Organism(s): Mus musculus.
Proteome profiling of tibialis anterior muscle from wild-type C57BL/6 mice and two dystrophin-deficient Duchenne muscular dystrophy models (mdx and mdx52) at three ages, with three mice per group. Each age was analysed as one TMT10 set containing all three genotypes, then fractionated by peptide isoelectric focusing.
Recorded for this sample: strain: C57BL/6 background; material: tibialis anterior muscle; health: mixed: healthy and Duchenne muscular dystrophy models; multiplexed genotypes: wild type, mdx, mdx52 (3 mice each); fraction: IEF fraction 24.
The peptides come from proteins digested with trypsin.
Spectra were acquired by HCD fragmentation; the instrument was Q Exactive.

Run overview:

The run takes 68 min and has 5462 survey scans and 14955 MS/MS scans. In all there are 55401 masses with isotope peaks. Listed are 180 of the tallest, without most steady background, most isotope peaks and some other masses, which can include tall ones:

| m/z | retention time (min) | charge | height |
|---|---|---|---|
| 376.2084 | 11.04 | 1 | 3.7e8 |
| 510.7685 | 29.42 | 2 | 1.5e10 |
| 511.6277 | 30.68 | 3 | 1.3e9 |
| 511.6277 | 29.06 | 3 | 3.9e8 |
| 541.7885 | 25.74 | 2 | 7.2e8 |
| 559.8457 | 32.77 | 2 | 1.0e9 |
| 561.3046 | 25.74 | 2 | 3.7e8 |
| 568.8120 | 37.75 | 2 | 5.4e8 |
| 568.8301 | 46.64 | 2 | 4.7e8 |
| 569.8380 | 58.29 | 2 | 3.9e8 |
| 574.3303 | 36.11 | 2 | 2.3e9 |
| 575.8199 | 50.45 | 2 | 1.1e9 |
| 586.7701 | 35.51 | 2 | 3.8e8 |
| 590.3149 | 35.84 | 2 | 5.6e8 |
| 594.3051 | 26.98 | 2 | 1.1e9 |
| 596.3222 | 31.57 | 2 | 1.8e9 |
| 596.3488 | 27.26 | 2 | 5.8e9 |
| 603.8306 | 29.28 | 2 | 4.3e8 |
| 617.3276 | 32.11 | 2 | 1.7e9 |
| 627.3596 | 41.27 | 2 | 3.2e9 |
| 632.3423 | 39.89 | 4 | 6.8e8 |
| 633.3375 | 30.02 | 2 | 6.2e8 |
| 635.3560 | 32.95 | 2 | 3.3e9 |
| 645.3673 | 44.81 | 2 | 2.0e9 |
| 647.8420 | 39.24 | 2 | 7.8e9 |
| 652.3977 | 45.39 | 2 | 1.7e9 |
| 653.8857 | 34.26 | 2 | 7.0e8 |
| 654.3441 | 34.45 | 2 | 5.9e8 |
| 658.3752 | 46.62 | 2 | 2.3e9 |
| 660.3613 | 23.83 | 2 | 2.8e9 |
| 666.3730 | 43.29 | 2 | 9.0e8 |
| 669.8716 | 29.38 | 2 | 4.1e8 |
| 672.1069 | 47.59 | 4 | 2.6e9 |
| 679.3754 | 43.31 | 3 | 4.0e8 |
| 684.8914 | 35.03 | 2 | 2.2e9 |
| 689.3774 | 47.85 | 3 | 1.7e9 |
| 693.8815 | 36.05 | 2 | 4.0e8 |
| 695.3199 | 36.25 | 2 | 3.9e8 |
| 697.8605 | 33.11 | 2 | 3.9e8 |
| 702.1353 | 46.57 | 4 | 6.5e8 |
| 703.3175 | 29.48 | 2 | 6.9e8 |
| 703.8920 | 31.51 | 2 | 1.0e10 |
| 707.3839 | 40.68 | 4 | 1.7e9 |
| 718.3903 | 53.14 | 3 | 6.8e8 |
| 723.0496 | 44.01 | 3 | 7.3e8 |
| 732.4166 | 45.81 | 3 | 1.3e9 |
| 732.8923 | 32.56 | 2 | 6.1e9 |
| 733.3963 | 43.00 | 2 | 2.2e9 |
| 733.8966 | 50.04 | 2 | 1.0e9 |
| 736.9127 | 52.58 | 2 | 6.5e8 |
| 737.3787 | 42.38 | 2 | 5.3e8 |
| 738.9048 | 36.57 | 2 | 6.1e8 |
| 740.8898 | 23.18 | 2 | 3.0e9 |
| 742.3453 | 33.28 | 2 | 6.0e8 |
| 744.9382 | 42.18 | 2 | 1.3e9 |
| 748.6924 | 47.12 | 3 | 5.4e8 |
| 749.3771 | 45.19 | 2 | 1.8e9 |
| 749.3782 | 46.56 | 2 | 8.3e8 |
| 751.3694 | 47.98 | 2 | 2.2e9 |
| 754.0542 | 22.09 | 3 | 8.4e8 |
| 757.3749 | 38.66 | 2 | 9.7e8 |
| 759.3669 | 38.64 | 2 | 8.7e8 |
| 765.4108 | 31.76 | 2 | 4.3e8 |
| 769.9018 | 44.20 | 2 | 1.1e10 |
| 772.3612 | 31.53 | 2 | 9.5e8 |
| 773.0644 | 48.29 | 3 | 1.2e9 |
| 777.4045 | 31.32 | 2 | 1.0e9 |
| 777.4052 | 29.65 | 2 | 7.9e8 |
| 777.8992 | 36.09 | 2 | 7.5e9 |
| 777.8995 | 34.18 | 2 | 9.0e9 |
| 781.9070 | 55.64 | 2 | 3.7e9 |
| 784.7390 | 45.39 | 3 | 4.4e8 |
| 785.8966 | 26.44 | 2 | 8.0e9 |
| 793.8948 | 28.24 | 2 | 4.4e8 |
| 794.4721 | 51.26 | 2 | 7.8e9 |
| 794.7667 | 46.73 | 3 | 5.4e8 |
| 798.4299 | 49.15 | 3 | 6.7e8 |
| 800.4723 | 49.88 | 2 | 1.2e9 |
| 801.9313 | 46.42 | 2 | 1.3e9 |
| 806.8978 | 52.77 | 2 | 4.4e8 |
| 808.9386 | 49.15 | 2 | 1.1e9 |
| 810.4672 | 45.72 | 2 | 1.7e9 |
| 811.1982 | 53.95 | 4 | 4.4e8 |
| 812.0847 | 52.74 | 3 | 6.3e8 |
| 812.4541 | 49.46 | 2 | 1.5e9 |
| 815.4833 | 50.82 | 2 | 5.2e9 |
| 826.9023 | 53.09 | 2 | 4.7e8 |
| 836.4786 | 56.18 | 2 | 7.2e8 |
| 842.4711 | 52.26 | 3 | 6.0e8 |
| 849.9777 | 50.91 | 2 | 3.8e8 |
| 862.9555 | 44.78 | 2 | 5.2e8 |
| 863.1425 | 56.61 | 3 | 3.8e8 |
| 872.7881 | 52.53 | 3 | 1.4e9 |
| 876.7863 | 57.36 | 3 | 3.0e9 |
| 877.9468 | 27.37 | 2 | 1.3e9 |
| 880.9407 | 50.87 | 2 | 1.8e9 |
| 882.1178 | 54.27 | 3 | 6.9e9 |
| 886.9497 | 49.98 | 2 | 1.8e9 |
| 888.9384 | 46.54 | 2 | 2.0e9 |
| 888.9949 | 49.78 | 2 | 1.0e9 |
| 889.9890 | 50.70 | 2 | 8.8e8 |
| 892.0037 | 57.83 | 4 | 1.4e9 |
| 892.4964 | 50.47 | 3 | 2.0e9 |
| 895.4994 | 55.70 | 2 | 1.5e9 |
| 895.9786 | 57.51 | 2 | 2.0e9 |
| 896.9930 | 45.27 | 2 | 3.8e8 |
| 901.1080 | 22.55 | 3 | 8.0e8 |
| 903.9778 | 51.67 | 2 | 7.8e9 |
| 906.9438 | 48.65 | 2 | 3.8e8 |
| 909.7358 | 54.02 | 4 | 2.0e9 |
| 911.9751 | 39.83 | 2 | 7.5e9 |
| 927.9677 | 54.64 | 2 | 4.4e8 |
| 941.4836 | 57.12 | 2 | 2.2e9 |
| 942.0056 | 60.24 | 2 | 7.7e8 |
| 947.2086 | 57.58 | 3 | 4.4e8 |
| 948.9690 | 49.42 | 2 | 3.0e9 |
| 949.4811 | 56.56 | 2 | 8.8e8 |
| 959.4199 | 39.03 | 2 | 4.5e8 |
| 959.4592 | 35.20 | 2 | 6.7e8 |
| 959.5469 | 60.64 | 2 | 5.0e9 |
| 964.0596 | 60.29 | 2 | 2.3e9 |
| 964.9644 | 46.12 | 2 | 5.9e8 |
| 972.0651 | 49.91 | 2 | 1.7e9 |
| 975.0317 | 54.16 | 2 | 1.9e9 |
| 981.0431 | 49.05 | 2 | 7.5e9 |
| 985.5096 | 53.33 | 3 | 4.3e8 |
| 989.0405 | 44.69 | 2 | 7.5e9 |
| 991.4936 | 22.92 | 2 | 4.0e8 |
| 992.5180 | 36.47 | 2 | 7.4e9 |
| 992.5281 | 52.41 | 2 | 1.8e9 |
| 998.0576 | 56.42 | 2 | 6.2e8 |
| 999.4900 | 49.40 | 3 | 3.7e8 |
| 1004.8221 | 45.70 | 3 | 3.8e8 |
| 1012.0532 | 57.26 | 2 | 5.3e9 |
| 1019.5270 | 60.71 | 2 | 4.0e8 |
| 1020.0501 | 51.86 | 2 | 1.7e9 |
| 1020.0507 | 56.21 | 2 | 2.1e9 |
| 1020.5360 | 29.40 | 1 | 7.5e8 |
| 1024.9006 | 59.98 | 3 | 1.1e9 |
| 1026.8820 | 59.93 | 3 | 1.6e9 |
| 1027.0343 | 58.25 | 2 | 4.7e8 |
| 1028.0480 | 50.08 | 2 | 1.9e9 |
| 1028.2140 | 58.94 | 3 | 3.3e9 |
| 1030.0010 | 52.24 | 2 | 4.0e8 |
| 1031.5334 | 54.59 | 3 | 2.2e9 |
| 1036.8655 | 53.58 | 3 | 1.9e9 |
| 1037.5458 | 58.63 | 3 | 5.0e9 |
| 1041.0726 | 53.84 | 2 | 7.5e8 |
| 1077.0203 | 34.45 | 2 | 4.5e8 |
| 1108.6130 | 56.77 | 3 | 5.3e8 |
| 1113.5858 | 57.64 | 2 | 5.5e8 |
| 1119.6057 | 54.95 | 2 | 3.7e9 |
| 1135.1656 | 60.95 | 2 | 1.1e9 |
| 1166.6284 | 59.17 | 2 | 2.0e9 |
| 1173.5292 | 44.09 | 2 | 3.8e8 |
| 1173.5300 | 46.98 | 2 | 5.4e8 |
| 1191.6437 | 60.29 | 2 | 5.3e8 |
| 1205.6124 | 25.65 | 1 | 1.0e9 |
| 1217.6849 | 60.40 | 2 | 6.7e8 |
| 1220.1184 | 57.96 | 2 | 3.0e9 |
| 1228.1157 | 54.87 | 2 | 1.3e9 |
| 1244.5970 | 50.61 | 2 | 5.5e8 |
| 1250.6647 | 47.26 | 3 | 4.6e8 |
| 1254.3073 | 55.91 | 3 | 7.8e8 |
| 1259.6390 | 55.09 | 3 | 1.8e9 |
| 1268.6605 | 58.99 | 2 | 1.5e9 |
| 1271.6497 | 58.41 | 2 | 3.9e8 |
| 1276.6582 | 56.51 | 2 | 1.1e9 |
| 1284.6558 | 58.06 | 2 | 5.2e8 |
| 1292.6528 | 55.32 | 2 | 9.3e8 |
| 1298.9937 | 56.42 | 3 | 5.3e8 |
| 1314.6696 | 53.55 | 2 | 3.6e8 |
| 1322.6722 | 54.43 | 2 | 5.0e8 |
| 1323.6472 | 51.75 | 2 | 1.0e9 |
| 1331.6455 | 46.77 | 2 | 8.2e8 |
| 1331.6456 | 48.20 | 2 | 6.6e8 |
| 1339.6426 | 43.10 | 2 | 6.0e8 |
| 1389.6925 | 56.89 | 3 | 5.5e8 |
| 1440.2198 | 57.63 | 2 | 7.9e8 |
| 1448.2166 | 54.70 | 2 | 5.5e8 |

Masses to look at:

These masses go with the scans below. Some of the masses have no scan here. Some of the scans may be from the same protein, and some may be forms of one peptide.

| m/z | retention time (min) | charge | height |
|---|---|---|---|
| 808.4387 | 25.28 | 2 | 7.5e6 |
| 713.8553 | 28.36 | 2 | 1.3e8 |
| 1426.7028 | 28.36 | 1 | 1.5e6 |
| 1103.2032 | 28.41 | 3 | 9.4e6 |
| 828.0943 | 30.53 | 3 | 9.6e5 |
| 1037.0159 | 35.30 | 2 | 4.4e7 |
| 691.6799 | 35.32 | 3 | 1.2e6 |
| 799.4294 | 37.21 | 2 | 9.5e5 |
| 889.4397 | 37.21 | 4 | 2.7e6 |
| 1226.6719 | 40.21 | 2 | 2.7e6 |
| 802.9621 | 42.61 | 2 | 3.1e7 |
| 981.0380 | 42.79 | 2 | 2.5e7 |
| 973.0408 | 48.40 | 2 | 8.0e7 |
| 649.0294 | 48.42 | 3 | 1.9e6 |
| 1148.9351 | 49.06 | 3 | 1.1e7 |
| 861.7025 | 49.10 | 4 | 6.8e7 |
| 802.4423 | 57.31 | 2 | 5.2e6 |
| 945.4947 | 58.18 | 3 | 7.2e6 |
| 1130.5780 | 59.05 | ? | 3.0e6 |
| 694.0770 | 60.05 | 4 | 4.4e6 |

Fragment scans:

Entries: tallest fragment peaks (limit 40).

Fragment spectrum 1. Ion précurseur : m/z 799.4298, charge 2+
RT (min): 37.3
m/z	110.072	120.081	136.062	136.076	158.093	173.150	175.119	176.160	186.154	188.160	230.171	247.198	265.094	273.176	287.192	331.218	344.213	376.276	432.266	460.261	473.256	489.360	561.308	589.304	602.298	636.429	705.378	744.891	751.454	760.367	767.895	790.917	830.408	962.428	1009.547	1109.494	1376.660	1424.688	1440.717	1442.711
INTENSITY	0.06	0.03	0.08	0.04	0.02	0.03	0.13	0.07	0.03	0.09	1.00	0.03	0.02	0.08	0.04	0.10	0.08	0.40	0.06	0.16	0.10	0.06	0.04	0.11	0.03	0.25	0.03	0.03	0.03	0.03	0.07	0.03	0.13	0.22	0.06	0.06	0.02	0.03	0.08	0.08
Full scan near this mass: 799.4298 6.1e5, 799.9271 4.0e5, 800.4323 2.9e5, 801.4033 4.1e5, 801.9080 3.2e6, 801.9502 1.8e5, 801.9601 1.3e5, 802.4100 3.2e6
Assignments: 120.081 imm F | 230.171 tag ion | 331.218 b1 | 376.276 y1 | 432.266 a2 | 460.261 b2 | 489.360 y2 | 561.308 a3 | 589.304 b3 | 636.429 y3 | 751.454 y4 | 760.367 b5 | 790.917 prec-NH3++ | 962.428 b7 | 1009.547 y7 | 1109.494 b8
First choice: (+229.16)-TEEGNSDFLK(+229.16) (99%)
Source protein: Son of sevenless homolog 2 (Sos2, Q02384)

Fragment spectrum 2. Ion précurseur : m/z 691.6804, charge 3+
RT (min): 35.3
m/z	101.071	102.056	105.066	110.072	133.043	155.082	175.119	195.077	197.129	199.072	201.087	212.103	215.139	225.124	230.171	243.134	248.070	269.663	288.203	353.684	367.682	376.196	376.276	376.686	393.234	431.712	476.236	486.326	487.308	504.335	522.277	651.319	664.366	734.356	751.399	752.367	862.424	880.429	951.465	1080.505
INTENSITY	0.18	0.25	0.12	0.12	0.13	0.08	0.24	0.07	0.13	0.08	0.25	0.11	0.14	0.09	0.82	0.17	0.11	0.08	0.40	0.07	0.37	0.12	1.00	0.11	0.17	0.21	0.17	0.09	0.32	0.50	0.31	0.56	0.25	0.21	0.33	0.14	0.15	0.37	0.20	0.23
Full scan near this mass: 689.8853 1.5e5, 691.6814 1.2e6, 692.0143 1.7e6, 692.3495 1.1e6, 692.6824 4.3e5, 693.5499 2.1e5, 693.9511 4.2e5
Assignments: 101.071 imm Q | 102.056 imm E | 133.043 imm C(cam) | 201.087 AE internal | 215.139 EL-CO internal | 225.124 EL-H2O internal | 230.171 tag ion | 243.134 EL internal | 248.070 SC(+57.02) internal | 376.276 y1 | 393.234 b1 | 486.326 y2-H2O | 487.308 y2-NH3 | 504.335 y2 | 522.277 b2 | 651.319 b3 | 664.366 y3 | 734.356 b4-H2O | 751.399 y4 | 752.367 b4 | 880.429 b5 | 951.465 b6 | 1080.505 b7
First choice: (+229.16)-YEETQAELESC(+57.02)QK(+229.16) (99%)
Source protein: Myosin-8 (Myh8, P13542)

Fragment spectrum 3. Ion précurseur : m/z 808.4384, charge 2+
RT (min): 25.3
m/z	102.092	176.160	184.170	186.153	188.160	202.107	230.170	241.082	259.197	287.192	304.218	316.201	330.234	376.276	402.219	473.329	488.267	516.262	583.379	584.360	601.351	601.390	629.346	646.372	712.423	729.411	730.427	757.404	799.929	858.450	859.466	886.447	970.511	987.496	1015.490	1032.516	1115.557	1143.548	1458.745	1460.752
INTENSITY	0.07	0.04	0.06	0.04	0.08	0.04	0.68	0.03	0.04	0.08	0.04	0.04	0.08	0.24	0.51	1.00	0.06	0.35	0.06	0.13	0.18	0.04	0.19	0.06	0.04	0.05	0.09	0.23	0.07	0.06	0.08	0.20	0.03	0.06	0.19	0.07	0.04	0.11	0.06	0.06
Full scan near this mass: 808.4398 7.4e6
Assignments: 230.170 tag ion | 259.197 a1 | 287.192 b1 | 376.276 y1 | 402.219 b2 | 473.329 y2 | 488.267 a3 | 516.262 b3 | 583.379 y3-H2O | 584.360 y3-NH3 | 601.351 a4 | 601.390 y3 | 629.346 b4 | 712.423 y4-H2O | 729.411 a5 | 730.427 y4 | 757.404 b5 | 799.929 prec-NH3++ | 858.450 a6 | 859.466 y5 | 886.447 b6 | 970.511 y6-NH3 | 987.496 a7 | 1015.490 b7 | 1115.557 a8 | 1143.548 b8
First choice: (+229.16)-GDNLQEEQPK(+229.16) (99%)
Source protein: Xin actin-binding repeat-containing protein 1 (Xirp1, O70373)

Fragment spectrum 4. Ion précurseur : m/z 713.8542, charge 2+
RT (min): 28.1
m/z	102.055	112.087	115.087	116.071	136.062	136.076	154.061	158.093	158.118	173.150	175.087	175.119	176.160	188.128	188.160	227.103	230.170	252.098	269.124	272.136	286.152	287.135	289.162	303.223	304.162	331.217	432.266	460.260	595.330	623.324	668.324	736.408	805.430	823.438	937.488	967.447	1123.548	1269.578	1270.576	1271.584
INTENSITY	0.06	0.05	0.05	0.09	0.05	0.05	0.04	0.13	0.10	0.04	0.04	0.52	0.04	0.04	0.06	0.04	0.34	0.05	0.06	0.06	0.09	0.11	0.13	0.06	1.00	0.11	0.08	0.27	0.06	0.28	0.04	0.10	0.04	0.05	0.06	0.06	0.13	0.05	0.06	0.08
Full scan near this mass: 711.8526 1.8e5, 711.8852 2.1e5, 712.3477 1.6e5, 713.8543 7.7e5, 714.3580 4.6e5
Assignments: 102.055 imm E | 112.087 imm R-NH3 | 136.076 imm Y | 158.093 y1-NH3 | 175.119 y1 | 230.170 tag ion | 286.152 y2-H2O | 287.135 y2-NH3 | 303.223 a1 | 304.162 y2 | 331.217 b1 | 432.266 a2 | 460.260 b2 | 595.330 a3 | 623.324 b3 | 736.408 b4 | 805.430 b5-H2O | 823.438 b5 | 937.488 b6 | 967.447 y8 | 1123.548 b8
First choice: (+229.16)-TEYLSNADER (99%)
Source protein: Cytoplasmic dynein 1 heavy chain 1 (Dync1h1, Q9JHU4)

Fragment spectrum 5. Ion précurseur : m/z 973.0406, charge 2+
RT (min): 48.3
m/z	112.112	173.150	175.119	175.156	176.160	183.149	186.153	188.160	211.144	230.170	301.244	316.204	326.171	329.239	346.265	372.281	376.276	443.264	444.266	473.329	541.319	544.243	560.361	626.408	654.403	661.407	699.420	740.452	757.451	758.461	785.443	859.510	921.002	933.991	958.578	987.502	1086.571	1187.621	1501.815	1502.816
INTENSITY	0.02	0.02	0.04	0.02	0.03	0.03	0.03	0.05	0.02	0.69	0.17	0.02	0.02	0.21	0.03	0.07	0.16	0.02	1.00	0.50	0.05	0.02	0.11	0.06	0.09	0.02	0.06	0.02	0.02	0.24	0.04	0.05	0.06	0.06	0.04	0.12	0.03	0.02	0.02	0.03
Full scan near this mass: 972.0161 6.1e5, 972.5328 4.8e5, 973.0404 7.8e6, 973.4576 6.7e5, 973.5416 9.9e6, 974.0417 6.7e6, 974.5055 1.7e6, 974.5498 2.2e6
Assignments: 183.149 PI-CO internal | 211.144 PI internal | 230.170 tag ion | 301.244 a1 | 326.171 DPI internal | 329.239 b1 | 376.276 y1 | 444.266 b2 | 473.329 y2 | 541.319 b3 | 544.243 PIMSD internal | 560.361 y3 | 626.408 a4 | 654.403 b4 | 661.407 y4 | 740.452 y5-H2O | 757.451 a5 | 758.461 y5 | 785.443 b5 | 859.510 y6 | 958.578 y7 | 987.502 b7 | 1086.571 b8 | 1187.621 b9 | 1501.815 y12 | 1502.816 y12 isotope
First choice: (+229.16)-VDPIMSDVTPTSPK(+229.16) (99%)
Source protein: Nascent polypeptide-associated complex subunit alpha, muscle-specific form (Naca, P70670)

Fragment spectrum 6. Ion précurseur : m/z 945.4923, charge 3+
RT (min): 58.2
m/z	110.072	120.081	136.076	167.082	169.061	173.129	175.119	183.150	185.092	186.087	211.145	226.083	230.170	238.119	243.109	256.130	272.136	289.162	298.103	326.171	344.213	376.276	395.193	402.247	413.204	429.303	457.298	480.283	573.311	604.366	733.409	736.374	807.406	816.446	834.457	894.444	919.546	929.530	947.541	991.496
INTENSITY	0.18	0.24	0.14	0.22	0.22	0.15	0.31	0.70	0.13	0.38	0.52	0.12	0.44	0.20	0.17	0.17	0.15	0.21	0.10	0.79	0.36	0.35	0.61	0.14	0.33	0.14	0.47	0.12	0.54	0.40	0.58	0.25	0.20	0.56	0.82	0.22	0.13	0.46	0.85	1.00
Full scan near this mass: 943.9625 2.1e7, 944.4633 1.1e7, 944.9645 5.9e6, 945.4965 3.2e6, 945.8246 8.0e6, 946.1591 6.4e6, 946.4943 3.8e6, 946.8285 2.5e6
Assignments: 120.081 imm F | 136.076 imm Y | 167.082 PS-H2O internal | 175.119 y1 | 183.150 LP-CO internal | 185.092 PS internal | 186.087 GQ internal | 211.145 LP internal | 230.170 tag ion | 238.119 PSA-H2O internal | 243.109 GQG internal | 256.130 PSA internal | 272.136 y2-NH3 | 289.162 y2 | 326.171 PLD internal | 344.213 b1 | 402.247 y3 | 413.204 PLDS internal | 429.303 a2 | 457.298 b2 | 573.311 y5 | 604.366 b3 | 733.409 b4 | 736.374 y6 | 807.406 y7 | 816.446 b5-H2O | 834.457 b5 | 894.444 y8 | 919.546 a6 | 929.530 b6-H2O | 947.541 b6 | 991.496 y9
First choice: (+229.16)-NLFETLPLDSIGQGEPSAYGNINR (99%)
Source protein: Xin actin-binding repeat-containing protein 1 (Xirp1, O70373)

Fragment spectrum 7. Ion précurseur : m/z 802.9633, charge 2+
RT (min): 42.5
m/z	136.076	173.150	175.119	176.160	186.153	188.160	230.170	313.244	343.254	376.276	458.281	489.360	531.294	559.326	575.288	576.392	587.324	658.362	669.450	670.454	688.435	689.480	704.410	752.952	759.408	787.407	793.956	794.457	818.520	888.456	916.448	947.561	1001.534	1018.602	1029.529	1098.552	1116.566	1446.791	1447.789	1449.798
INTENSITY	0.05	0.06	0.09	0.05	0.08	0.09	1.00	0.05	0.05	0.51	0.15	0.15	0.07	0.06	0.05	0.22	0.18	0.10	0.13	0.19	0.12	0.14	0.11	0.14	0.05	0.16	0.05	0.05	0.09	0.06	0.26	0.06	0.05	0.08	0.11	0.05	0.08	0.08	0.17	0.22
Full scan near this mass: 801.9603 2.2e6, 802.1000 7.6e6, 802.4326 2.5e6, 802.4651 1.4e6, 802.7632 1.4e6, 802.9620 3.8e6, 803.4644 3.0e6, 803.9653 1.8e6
Assignments: 230.170 tag ion | 376.276 y1 | 489.360 y2 | 559.326 a2 | 576.392 y3 | 587.324 b2 | 658.362 b3 | 689.480 y4 | 759.408 a4 | 787.407 b4 | 793.956 prec-H2O++ | 794.457 prec-H2O++ isotope | 818.520 y5 | 888.456 a5 | 916.448 b5 | 947.561 y6 | 1001.534 a6 | 1018.602 y7 | 1029.529 b6 | 1098.552 b7-H2O | 1116.566 b7
First choice: (+229.16)-EK(+100.02)AEELSLK(+229.16) (90%)
Source protein: Myomesin-1 (Myom1, Q62234)

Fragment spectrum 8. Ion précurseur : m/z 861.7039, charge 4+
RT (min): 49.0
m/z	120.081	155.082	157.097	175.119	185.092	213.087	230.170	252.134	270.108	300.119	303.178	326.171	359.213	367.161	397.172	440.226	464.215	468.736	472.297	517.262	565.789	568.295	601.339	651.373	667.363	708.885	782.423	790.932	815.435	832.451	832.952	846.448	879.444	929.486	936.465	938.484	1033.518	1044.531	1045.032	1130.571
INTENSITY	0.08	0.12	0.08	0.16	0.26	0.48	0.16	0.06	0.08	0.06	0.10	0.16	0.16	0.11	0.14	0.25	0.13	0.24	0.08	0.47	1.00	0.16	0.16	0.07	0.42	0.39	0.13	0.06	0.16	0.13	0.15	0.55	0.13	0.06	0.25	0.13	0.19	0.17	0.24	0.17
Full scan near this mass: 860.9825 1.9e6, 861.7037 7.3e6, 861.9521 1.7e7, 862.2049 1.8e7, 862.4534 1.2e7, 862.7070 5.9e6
Assignments: 120.081 imm F | 155.082 PG internal | 157.097 PS-CO internal | 175.119 y1 | 185.092 PS internal | 213.087 PD internal | 230.170 tag ion | 252.134 PPG internal | 270.108 GPD internal | 300.119 SPD internal | 303.178 y2 | 326.171 PDL internal | 359.213 b1 | 367.161 PGPD internal | 397.172 PSPD internal | 440.226 y7++ | 464.215 PPGPD internal | 468.736 y8++ | 472.297 b2 | 517.262 y9++ | 565.789 y10++ | 568.295 y4 | 601.339 b3 | 651.373 b7++ | 667.363 y5 | 708.885 b8++ | 782.423 b9++ | 815.435 b5 | 846.448 b10++ | 879.444 y7 | 929.486 b12-H2O++ | 936.465 y8 | 938.484 b12++ | 1033.518 y9 | 1044.531 b14++ | 1045.032 b14++ isotope | 1130.571 y10
First choice: (+229.16)-EIEVDEK(+229.16)DFQPSPDLIPPGPDVQHQR (99%)
Source protein: Xin actin-binding repeat-containing protein 1 (Xirp1, O70373)

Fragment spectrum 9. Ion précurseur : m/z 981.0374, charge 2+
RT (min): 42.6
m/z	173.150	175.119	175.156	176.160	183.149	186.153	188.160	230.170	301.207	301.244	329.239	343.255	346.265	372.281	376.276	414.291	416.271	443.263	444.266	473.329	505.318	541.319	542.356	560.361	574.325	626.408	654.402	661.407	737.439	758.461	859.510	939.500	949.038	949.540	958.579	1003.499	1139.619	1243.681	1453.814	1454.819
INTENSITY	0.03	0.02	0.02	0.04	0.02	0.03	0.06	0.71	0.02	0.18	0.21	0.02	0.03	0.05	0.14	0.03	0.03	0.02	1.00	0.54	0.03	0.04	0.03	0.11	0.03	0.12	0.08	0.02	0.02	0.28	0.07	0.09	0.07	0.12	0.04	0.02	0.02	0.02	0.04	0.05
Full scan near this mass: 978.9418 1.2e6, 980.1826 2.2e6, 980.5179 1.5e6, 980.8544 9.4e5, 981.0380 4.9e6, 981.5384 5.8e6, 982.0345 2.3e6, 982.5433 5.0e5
Relative to scan 5, the neutral mass is about 15.99 Da heavier. Recurring here: scan 5's b4, y1, y2, y3, y4, y5, y6 and y7. Shifted by that mass: that scan's b7 to 1003.499.
Assignments: 230.170 tag ion | 301.244 a1 | 329.239 b1 | 376.276 y1 | 416.271 a2 | 444.266 b2 | 473.329 y2 | 541.319 b3 | 542.356 y3-H2O | 560.361 y3 | 626.408 a4 | 654.402 b4 | 661.407 y4 | 737.439 b5-CH4SO | 758.461 y5 | 859.510 y6 | 939.500 b7-CH4SO | 949.038 prec-CH4SO++ | 949.540 prec-CH4SO++ isotope | 958.579 y7 | 1003.499 b7 | 1139.619 b9-CH4SO | 1243.681 y10-CH4SO | 1453.814 y12-CH4SO | 1454.819 y12-CH4SO isotope
First choice: (+229.16)-VDPIM(+15.99)SDVTPTSPK(+229.16) (99%)
Source protein: Nascent polypeptide-associated complex subunit alpha, muscle-specific form (Naca, P70670)

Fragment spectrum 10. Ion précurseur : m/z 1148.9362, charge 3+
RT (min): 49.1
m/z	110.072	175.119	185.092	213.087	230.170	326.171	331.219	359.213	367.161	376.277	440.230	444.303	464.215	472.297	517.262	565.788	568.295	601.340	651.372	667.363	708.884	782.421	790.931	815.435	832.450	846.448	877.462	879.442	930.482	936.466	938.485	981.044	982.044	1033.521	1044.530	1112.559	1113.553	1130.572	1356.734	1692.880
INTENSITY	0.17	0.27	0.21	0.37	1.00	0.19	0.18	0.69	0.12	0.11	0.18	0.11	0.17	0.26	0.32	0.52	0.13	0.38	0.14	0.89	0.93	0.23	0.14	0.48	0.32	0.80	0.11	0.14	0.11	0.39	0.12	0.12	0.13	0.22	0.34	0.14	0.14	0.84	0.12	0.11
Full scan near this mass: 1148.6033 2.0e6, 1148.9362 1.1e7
Assignments: 110.072 imm H | 175.119 y1 | 185.092 PS internal | 213.087 PD internal | 230.170 tag ion | 326.171 PDL internal | 331.219 a1 | 359.213 b1 | 367.161 PGPD internal | 444.303 a2 | 464.215 PPGPD internal | 472.297 b2 | 517.262 y9++ | 565.788 y10++ | 568.295 y4 | 601.340 b3 | 651.372 b7++ | 667.363 y5 | 708.884 b8++ | 782.421 b9++ | 815.435 b5 | 846.448 b10++ | 879.442 y7 | 936.466 y8 | 938.485 b12++ | 1033.521 y9 | 1044.530 b14++ | 1112.559 y10-H2O | 1113.553 y10-NH3 | 1130.572 y10 | 1356.734 y12
First choice: (+229.16)-EIEVDEK(+229.16)DFQPSPDLIPPGPDVQHQR isolated at M+1 (99%)
Source protein: Xin actin-binding repeat-containing protein 1 (Xirp1, O70373)

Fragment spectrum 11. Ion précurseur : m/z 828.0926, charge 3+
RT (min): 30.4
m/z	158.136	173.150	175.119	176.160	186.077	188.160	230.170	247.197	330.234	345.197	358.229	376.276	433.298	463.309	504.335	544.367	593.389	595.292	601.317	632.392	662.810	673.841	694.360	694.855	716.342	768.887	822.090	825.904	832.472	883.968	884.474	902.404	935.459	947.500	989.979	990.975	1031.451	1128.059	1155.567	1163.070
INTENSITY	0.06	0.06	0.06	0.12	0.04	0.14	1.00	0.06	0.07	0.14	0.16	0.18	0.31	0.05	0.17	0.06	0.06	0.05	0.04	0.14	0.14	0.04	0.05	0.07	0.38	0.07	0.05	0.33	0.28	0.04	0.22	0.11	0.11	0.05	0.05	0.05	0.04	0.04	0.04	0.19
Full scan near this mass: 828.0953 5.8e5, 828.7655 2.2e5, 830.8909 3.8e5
Assignments: 230.170 tag ion | 330.234 a1 | 358.229 b1 | 376.276 y1 | 433.298 y2 | 504.335 y3 | 601.317 b3 | 632.392 y4 | 694.855 b8++ | 716.342 b4 | 822.090 prec-H2O+++ | 825.904 b10++ | 832.472 y6 | 883.968 y12++ | 902.404 b6 | 947.500 y7 | 989.979 b13++ | 1031.451 b7
First choice: (+229.16)-QNEDGEEK(+229.16)FDAEQAGK(+229.16) (99%)
Source protein: ATP-dependent RNA helicase DDX24 (Ddx24, Q9ESV0)

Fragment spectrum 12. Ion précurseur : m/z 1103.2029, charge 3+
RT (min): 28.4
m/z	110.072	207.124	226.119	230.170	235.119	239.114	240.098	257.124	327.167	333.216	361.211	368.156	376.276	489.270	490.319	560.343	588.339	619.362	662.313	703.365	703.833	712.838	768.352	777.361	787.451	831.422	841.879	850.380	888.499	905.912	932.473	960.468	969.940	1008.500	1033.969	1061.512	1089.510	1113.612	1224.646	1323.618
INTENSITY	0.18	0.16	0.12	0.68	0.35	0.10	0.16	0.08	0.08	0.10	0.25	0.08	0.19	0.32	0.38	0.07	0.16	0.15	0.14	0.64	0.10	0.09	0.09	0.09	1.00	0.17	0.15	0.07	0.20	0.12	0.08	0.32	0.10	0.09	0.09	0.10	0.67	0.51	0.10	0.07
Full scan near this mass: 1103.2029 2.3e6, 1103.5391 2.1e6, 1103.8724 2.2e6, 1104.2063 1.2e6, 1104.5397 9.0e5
Assignments: 110.072 imm H | 207.124 PH-CO internal | 226.119 QP internal | 230.170 tag ion | 235.119 PH internal | 239.114 HT internal | 257.124 QQ internal | 327.167 PQT internal | 333.216 a1 | 361.211 b1 | 368.156 HTE internal | 376.276 y1 | 489.270 b2 | 490.319 y2 | 560.343 a3 | 588.339 b3 | 619.362 y3 | 662.313 b9++ | 703.365 b4 | 703.833 b10-H2O++ | 712.838 b10++ | 768.352 b11-H2O++ | 777.361 b11++ | 787.451 y5 | 831.422 b5 | 841.879 b12++ | 888.499 y6 | 905.912 b13++ | 932.473 a6 | 960.468 b6 | 969.940 b14++ | 1033.969 b15++ | 1061.512 a7 | 1089.510 b7 | 1113.612 y8 | 1224.646 y9-NH3 | 1323.618 b9
First choice: (+229.16)-MQVDQEEPHTEEQQQQPQTPAENK(+229.16) (99%)
Source protein: Heat shock 70 kDa protein 4 (Hspa4, Q61316)

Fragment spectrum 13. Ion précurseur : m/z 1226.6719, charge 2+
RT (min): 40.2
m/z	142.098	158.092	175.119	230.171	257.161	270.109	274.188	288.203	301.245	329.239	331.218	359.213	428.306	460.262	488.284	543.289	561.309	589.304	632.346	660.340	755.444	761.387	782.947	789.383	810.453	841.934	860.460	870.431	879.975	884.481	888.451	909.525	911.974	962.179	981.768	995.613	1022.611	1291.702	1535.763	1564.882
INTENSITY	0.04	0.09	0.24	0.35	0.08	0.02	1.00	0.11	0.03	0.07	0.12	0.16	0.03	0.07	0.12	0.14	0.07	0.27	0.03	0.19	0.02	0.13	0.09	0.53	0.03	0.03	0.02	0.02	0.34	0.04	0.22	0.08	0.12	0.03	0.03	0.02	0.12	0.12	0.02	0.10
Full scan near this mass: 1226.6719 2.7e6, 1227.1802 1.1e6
Assignments: 158.092 y1-NH3 | 175.119 y1 | 230.171 tag ion | 257.161 y2-NH3 | 270.109 PGD internal | 274.188 y2 | 331.218 a1 | 359.213 b1 | 460.262 b2 | 543.289 y5 | 561.309 a3 | 589.304 b3 | 632.346 a4 | 660.340 b4 | 755.444 y7 | 761.387 a5 | 782.947 y12++ | 789.383 b5 | 810.453 PPK(+229.16)EE internal | 860.460 a6 | 884.481 y8 | 888.451 b6 | 909.525 PPK(+229.16)EEV internal | 1564.882 y12
First choice: (+229.16)-ETEAEVPPK(+229.16)EEVIPGDVR (99%)
Source protein: Xin actin-binding repeat-containing protein 1 (Xirp1, O70373)

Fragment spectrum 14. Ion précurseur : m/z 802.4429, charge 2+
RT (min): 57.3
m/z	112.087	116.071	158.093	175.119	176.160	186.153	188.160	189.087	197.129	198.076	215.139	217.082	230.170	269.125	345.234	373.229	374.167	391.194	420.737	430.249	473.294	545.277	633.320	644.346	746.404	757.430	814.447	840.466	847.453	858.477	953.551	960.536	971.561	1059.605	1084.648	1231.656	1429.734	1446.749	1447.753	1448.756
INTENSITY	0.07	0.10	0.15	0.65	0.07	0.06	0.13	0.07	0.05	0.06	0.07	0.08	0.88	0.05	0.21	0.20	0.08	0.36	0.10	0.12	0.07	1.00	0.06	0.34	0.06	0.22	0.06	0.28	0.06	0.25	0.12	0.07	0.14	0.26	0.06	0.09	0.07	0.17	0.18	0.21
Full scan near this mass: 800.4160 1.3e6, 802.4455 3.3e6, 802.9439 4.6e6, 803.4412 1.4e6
Assignments: 112.087 imm R-NH3 | 158.093 y1-NH3 | 175.119 y1 | 189.087 ES-CO internal | 197.129 LT-H2O internal | 215.139 LT internal | 217.082 ES internal | 230.170 tag ion | 345.234 a1 | 373.229 b1 | 374.167 y3-NH3 | 391.194 y3 | 430.249 b2 | 545.277 b3 | 633.320 y5 | 644.346 b4 | 746.404 y6 | 757.430 b5 | 840.466 b6-H2O | 847.453 y7 | 858.477 b6 | 953.551 b7-H2O | 960.536 y8 | 971.561 b7 | 1059.605 y9 | 1084.648 b8 | 1231.656 y11
First choice: (+229.16)-E(+14.02)GDVLTLLESER (90%)
Source protein: Small ribosomal subunit protein eS28 (Rps28, P62858)

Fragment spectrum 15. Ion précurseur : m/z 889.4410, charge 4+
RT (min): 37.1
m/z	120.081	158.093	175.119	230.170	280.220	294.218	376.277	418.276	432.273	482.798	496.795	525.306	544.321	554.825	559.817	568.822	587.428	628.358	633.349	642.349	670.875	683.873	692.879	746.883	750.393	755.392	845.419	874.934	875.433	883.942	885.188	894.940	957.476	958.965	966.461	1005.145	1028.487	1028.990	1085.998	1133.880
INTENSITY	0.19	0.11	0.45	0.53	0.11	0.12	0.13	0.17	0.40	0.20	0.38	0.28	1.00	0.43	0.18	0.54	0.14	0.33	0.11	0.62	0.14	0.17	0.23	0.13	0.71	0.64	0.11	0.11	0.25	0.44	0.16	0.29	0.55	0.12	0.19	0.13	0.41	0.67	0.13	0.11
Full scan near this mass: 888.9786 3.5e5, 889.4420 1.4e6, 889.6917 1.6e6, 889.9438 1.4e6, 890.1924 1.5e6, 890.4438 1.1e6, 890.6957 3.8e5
Assignments: 120.081 imm F | 158.093 y1-NH3 | 175.119 y1 | 230.170 tag ion | 294.218 b1++ | 432.273 b3++ | 496.795 b4++ | 525.306 b5++ | 544.321 y5 | 559.817 b6-H2O++ | 568.822 b6++ | 587.428 b1 | 633.349 b7-H2O++ | 642.349 b7++ | 683.873 b8-H2O++ | 692.879 b8++ | 746.883 y15-NH3++ | 750.393 b9++ | 755.392 y15++ | 874.934 y17-H2O++ | 875.433 y17-NH3++ | 883.942 y17++ | 885.188 prec-NH3++++ | 894.940 b12++ | 957.476 y10 | 958.965 b13++ | 1028.487 y20++ | 1028.990 y20++ isotope | 1085.998 y21++
First choice: (+229.16)-K(+229.16)FEEGSFTN(+0.98)SSDQEPEGLRPSGGDVQAAR (99%)
Source protein: Xin actin-binding repeat-containing protein 1 (Xirp1, O70373)

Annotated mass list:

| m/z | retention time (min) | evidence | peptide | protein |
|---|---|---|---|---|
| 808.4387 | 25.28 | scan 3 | (+229.16)-GDNLQEEQPK(+229.16) | Xirp1 |
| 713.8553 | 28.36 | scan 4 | (+229.16)-TEYLSNADER | Dync1h1 |
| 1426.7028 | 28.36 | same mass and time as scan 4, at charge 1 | (+229.16)-TEYLSNADER | Dync1h1 |
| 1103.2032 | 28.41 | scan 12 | (+229.16)-MQVDQEEPHTEEQQQQPQTPAENK(+229.16) | Hspa4 |
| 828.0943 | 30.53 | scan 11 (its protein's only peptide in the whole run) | (+229.16)-QNEDGEEK(+229.16)FDAEQAGK(+229.16) | Ddx24 (rests on one peptide) |
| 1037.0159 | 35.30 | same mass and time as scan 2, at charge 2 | (+229.16)-YEETQAELESC(+57.02)QK(+229.16) | Myh8 |
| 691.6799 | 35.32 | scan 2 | (+229.16)-YEETQAELESC(+57.02)QK(+229.16) | Myh8 |
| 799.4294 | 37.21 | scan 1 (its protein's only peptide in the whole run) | (+229.16)-TEEGNSDFLK(+229.16) | Sos2 (rests on one peptide) |
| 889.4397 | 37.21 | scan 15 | (+229.16)-K(+229.16)FEEGSFTN(+0.98)SSDQEPEGLRPSGGDVQAAR | Xirp1 |
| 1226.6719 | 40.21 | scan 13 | (+229.16)-ETEAEVPPK(+229.16)EEVIPGDVR | Xirp1 |
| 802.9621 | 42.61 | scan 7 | (+229.16)-EK(+100.02)AEELSLK(+229.16) | Myom1 |
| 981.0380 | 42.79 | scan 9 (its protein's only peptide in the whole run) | (+229.16)-VDPIM(+15.99)SDVTPTSPK(+229.16) | Naca (rests on one peptide) |
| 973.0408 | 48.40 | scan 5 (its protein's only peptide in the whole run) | (+229.16)-VDPIMSDVTPTSPK(+229.16) | Naca (rests on one peptide) |
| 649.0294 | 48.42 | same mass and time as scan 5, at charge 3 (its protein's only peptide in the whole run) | (+229.16)-VDPIMSDVTPTSPK(+229.16) | Naca (rests on one peptide) |
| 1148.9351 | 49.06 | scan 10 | (+229.16)-EIEVDEK(+229.16)DFQPSPDLIPPGPDVQHQR isolated at M+1 | Xirp1 |
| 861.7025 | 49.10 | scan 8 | (+229.16)-EIEVDEK(+229.16)DFQPSPDLIPPGPDVQHQR | Xirp1 |
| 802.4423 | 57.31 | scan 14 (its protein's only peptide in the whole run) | (+229.16)-E(+14.02)GDVLTLLESER | Rps28 (rests on one peptide) |
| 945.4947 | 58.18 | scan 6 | (+229.16)-NLFETLPLDSIGQGEPSAYGNINR | Xirp1 |
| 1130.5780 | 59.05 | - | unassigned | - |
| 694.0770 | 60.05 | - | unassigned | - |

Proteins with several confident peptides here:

- Scans 3, 6, 8, 10, 13 and 15: 5 peptides of Xin actin-binding repeat-containing protein 1 (Xirp1, O70373). These scans cover residues 129-157, 321-346, 362-379, 447-470 and 751-760 of its 1129 residues.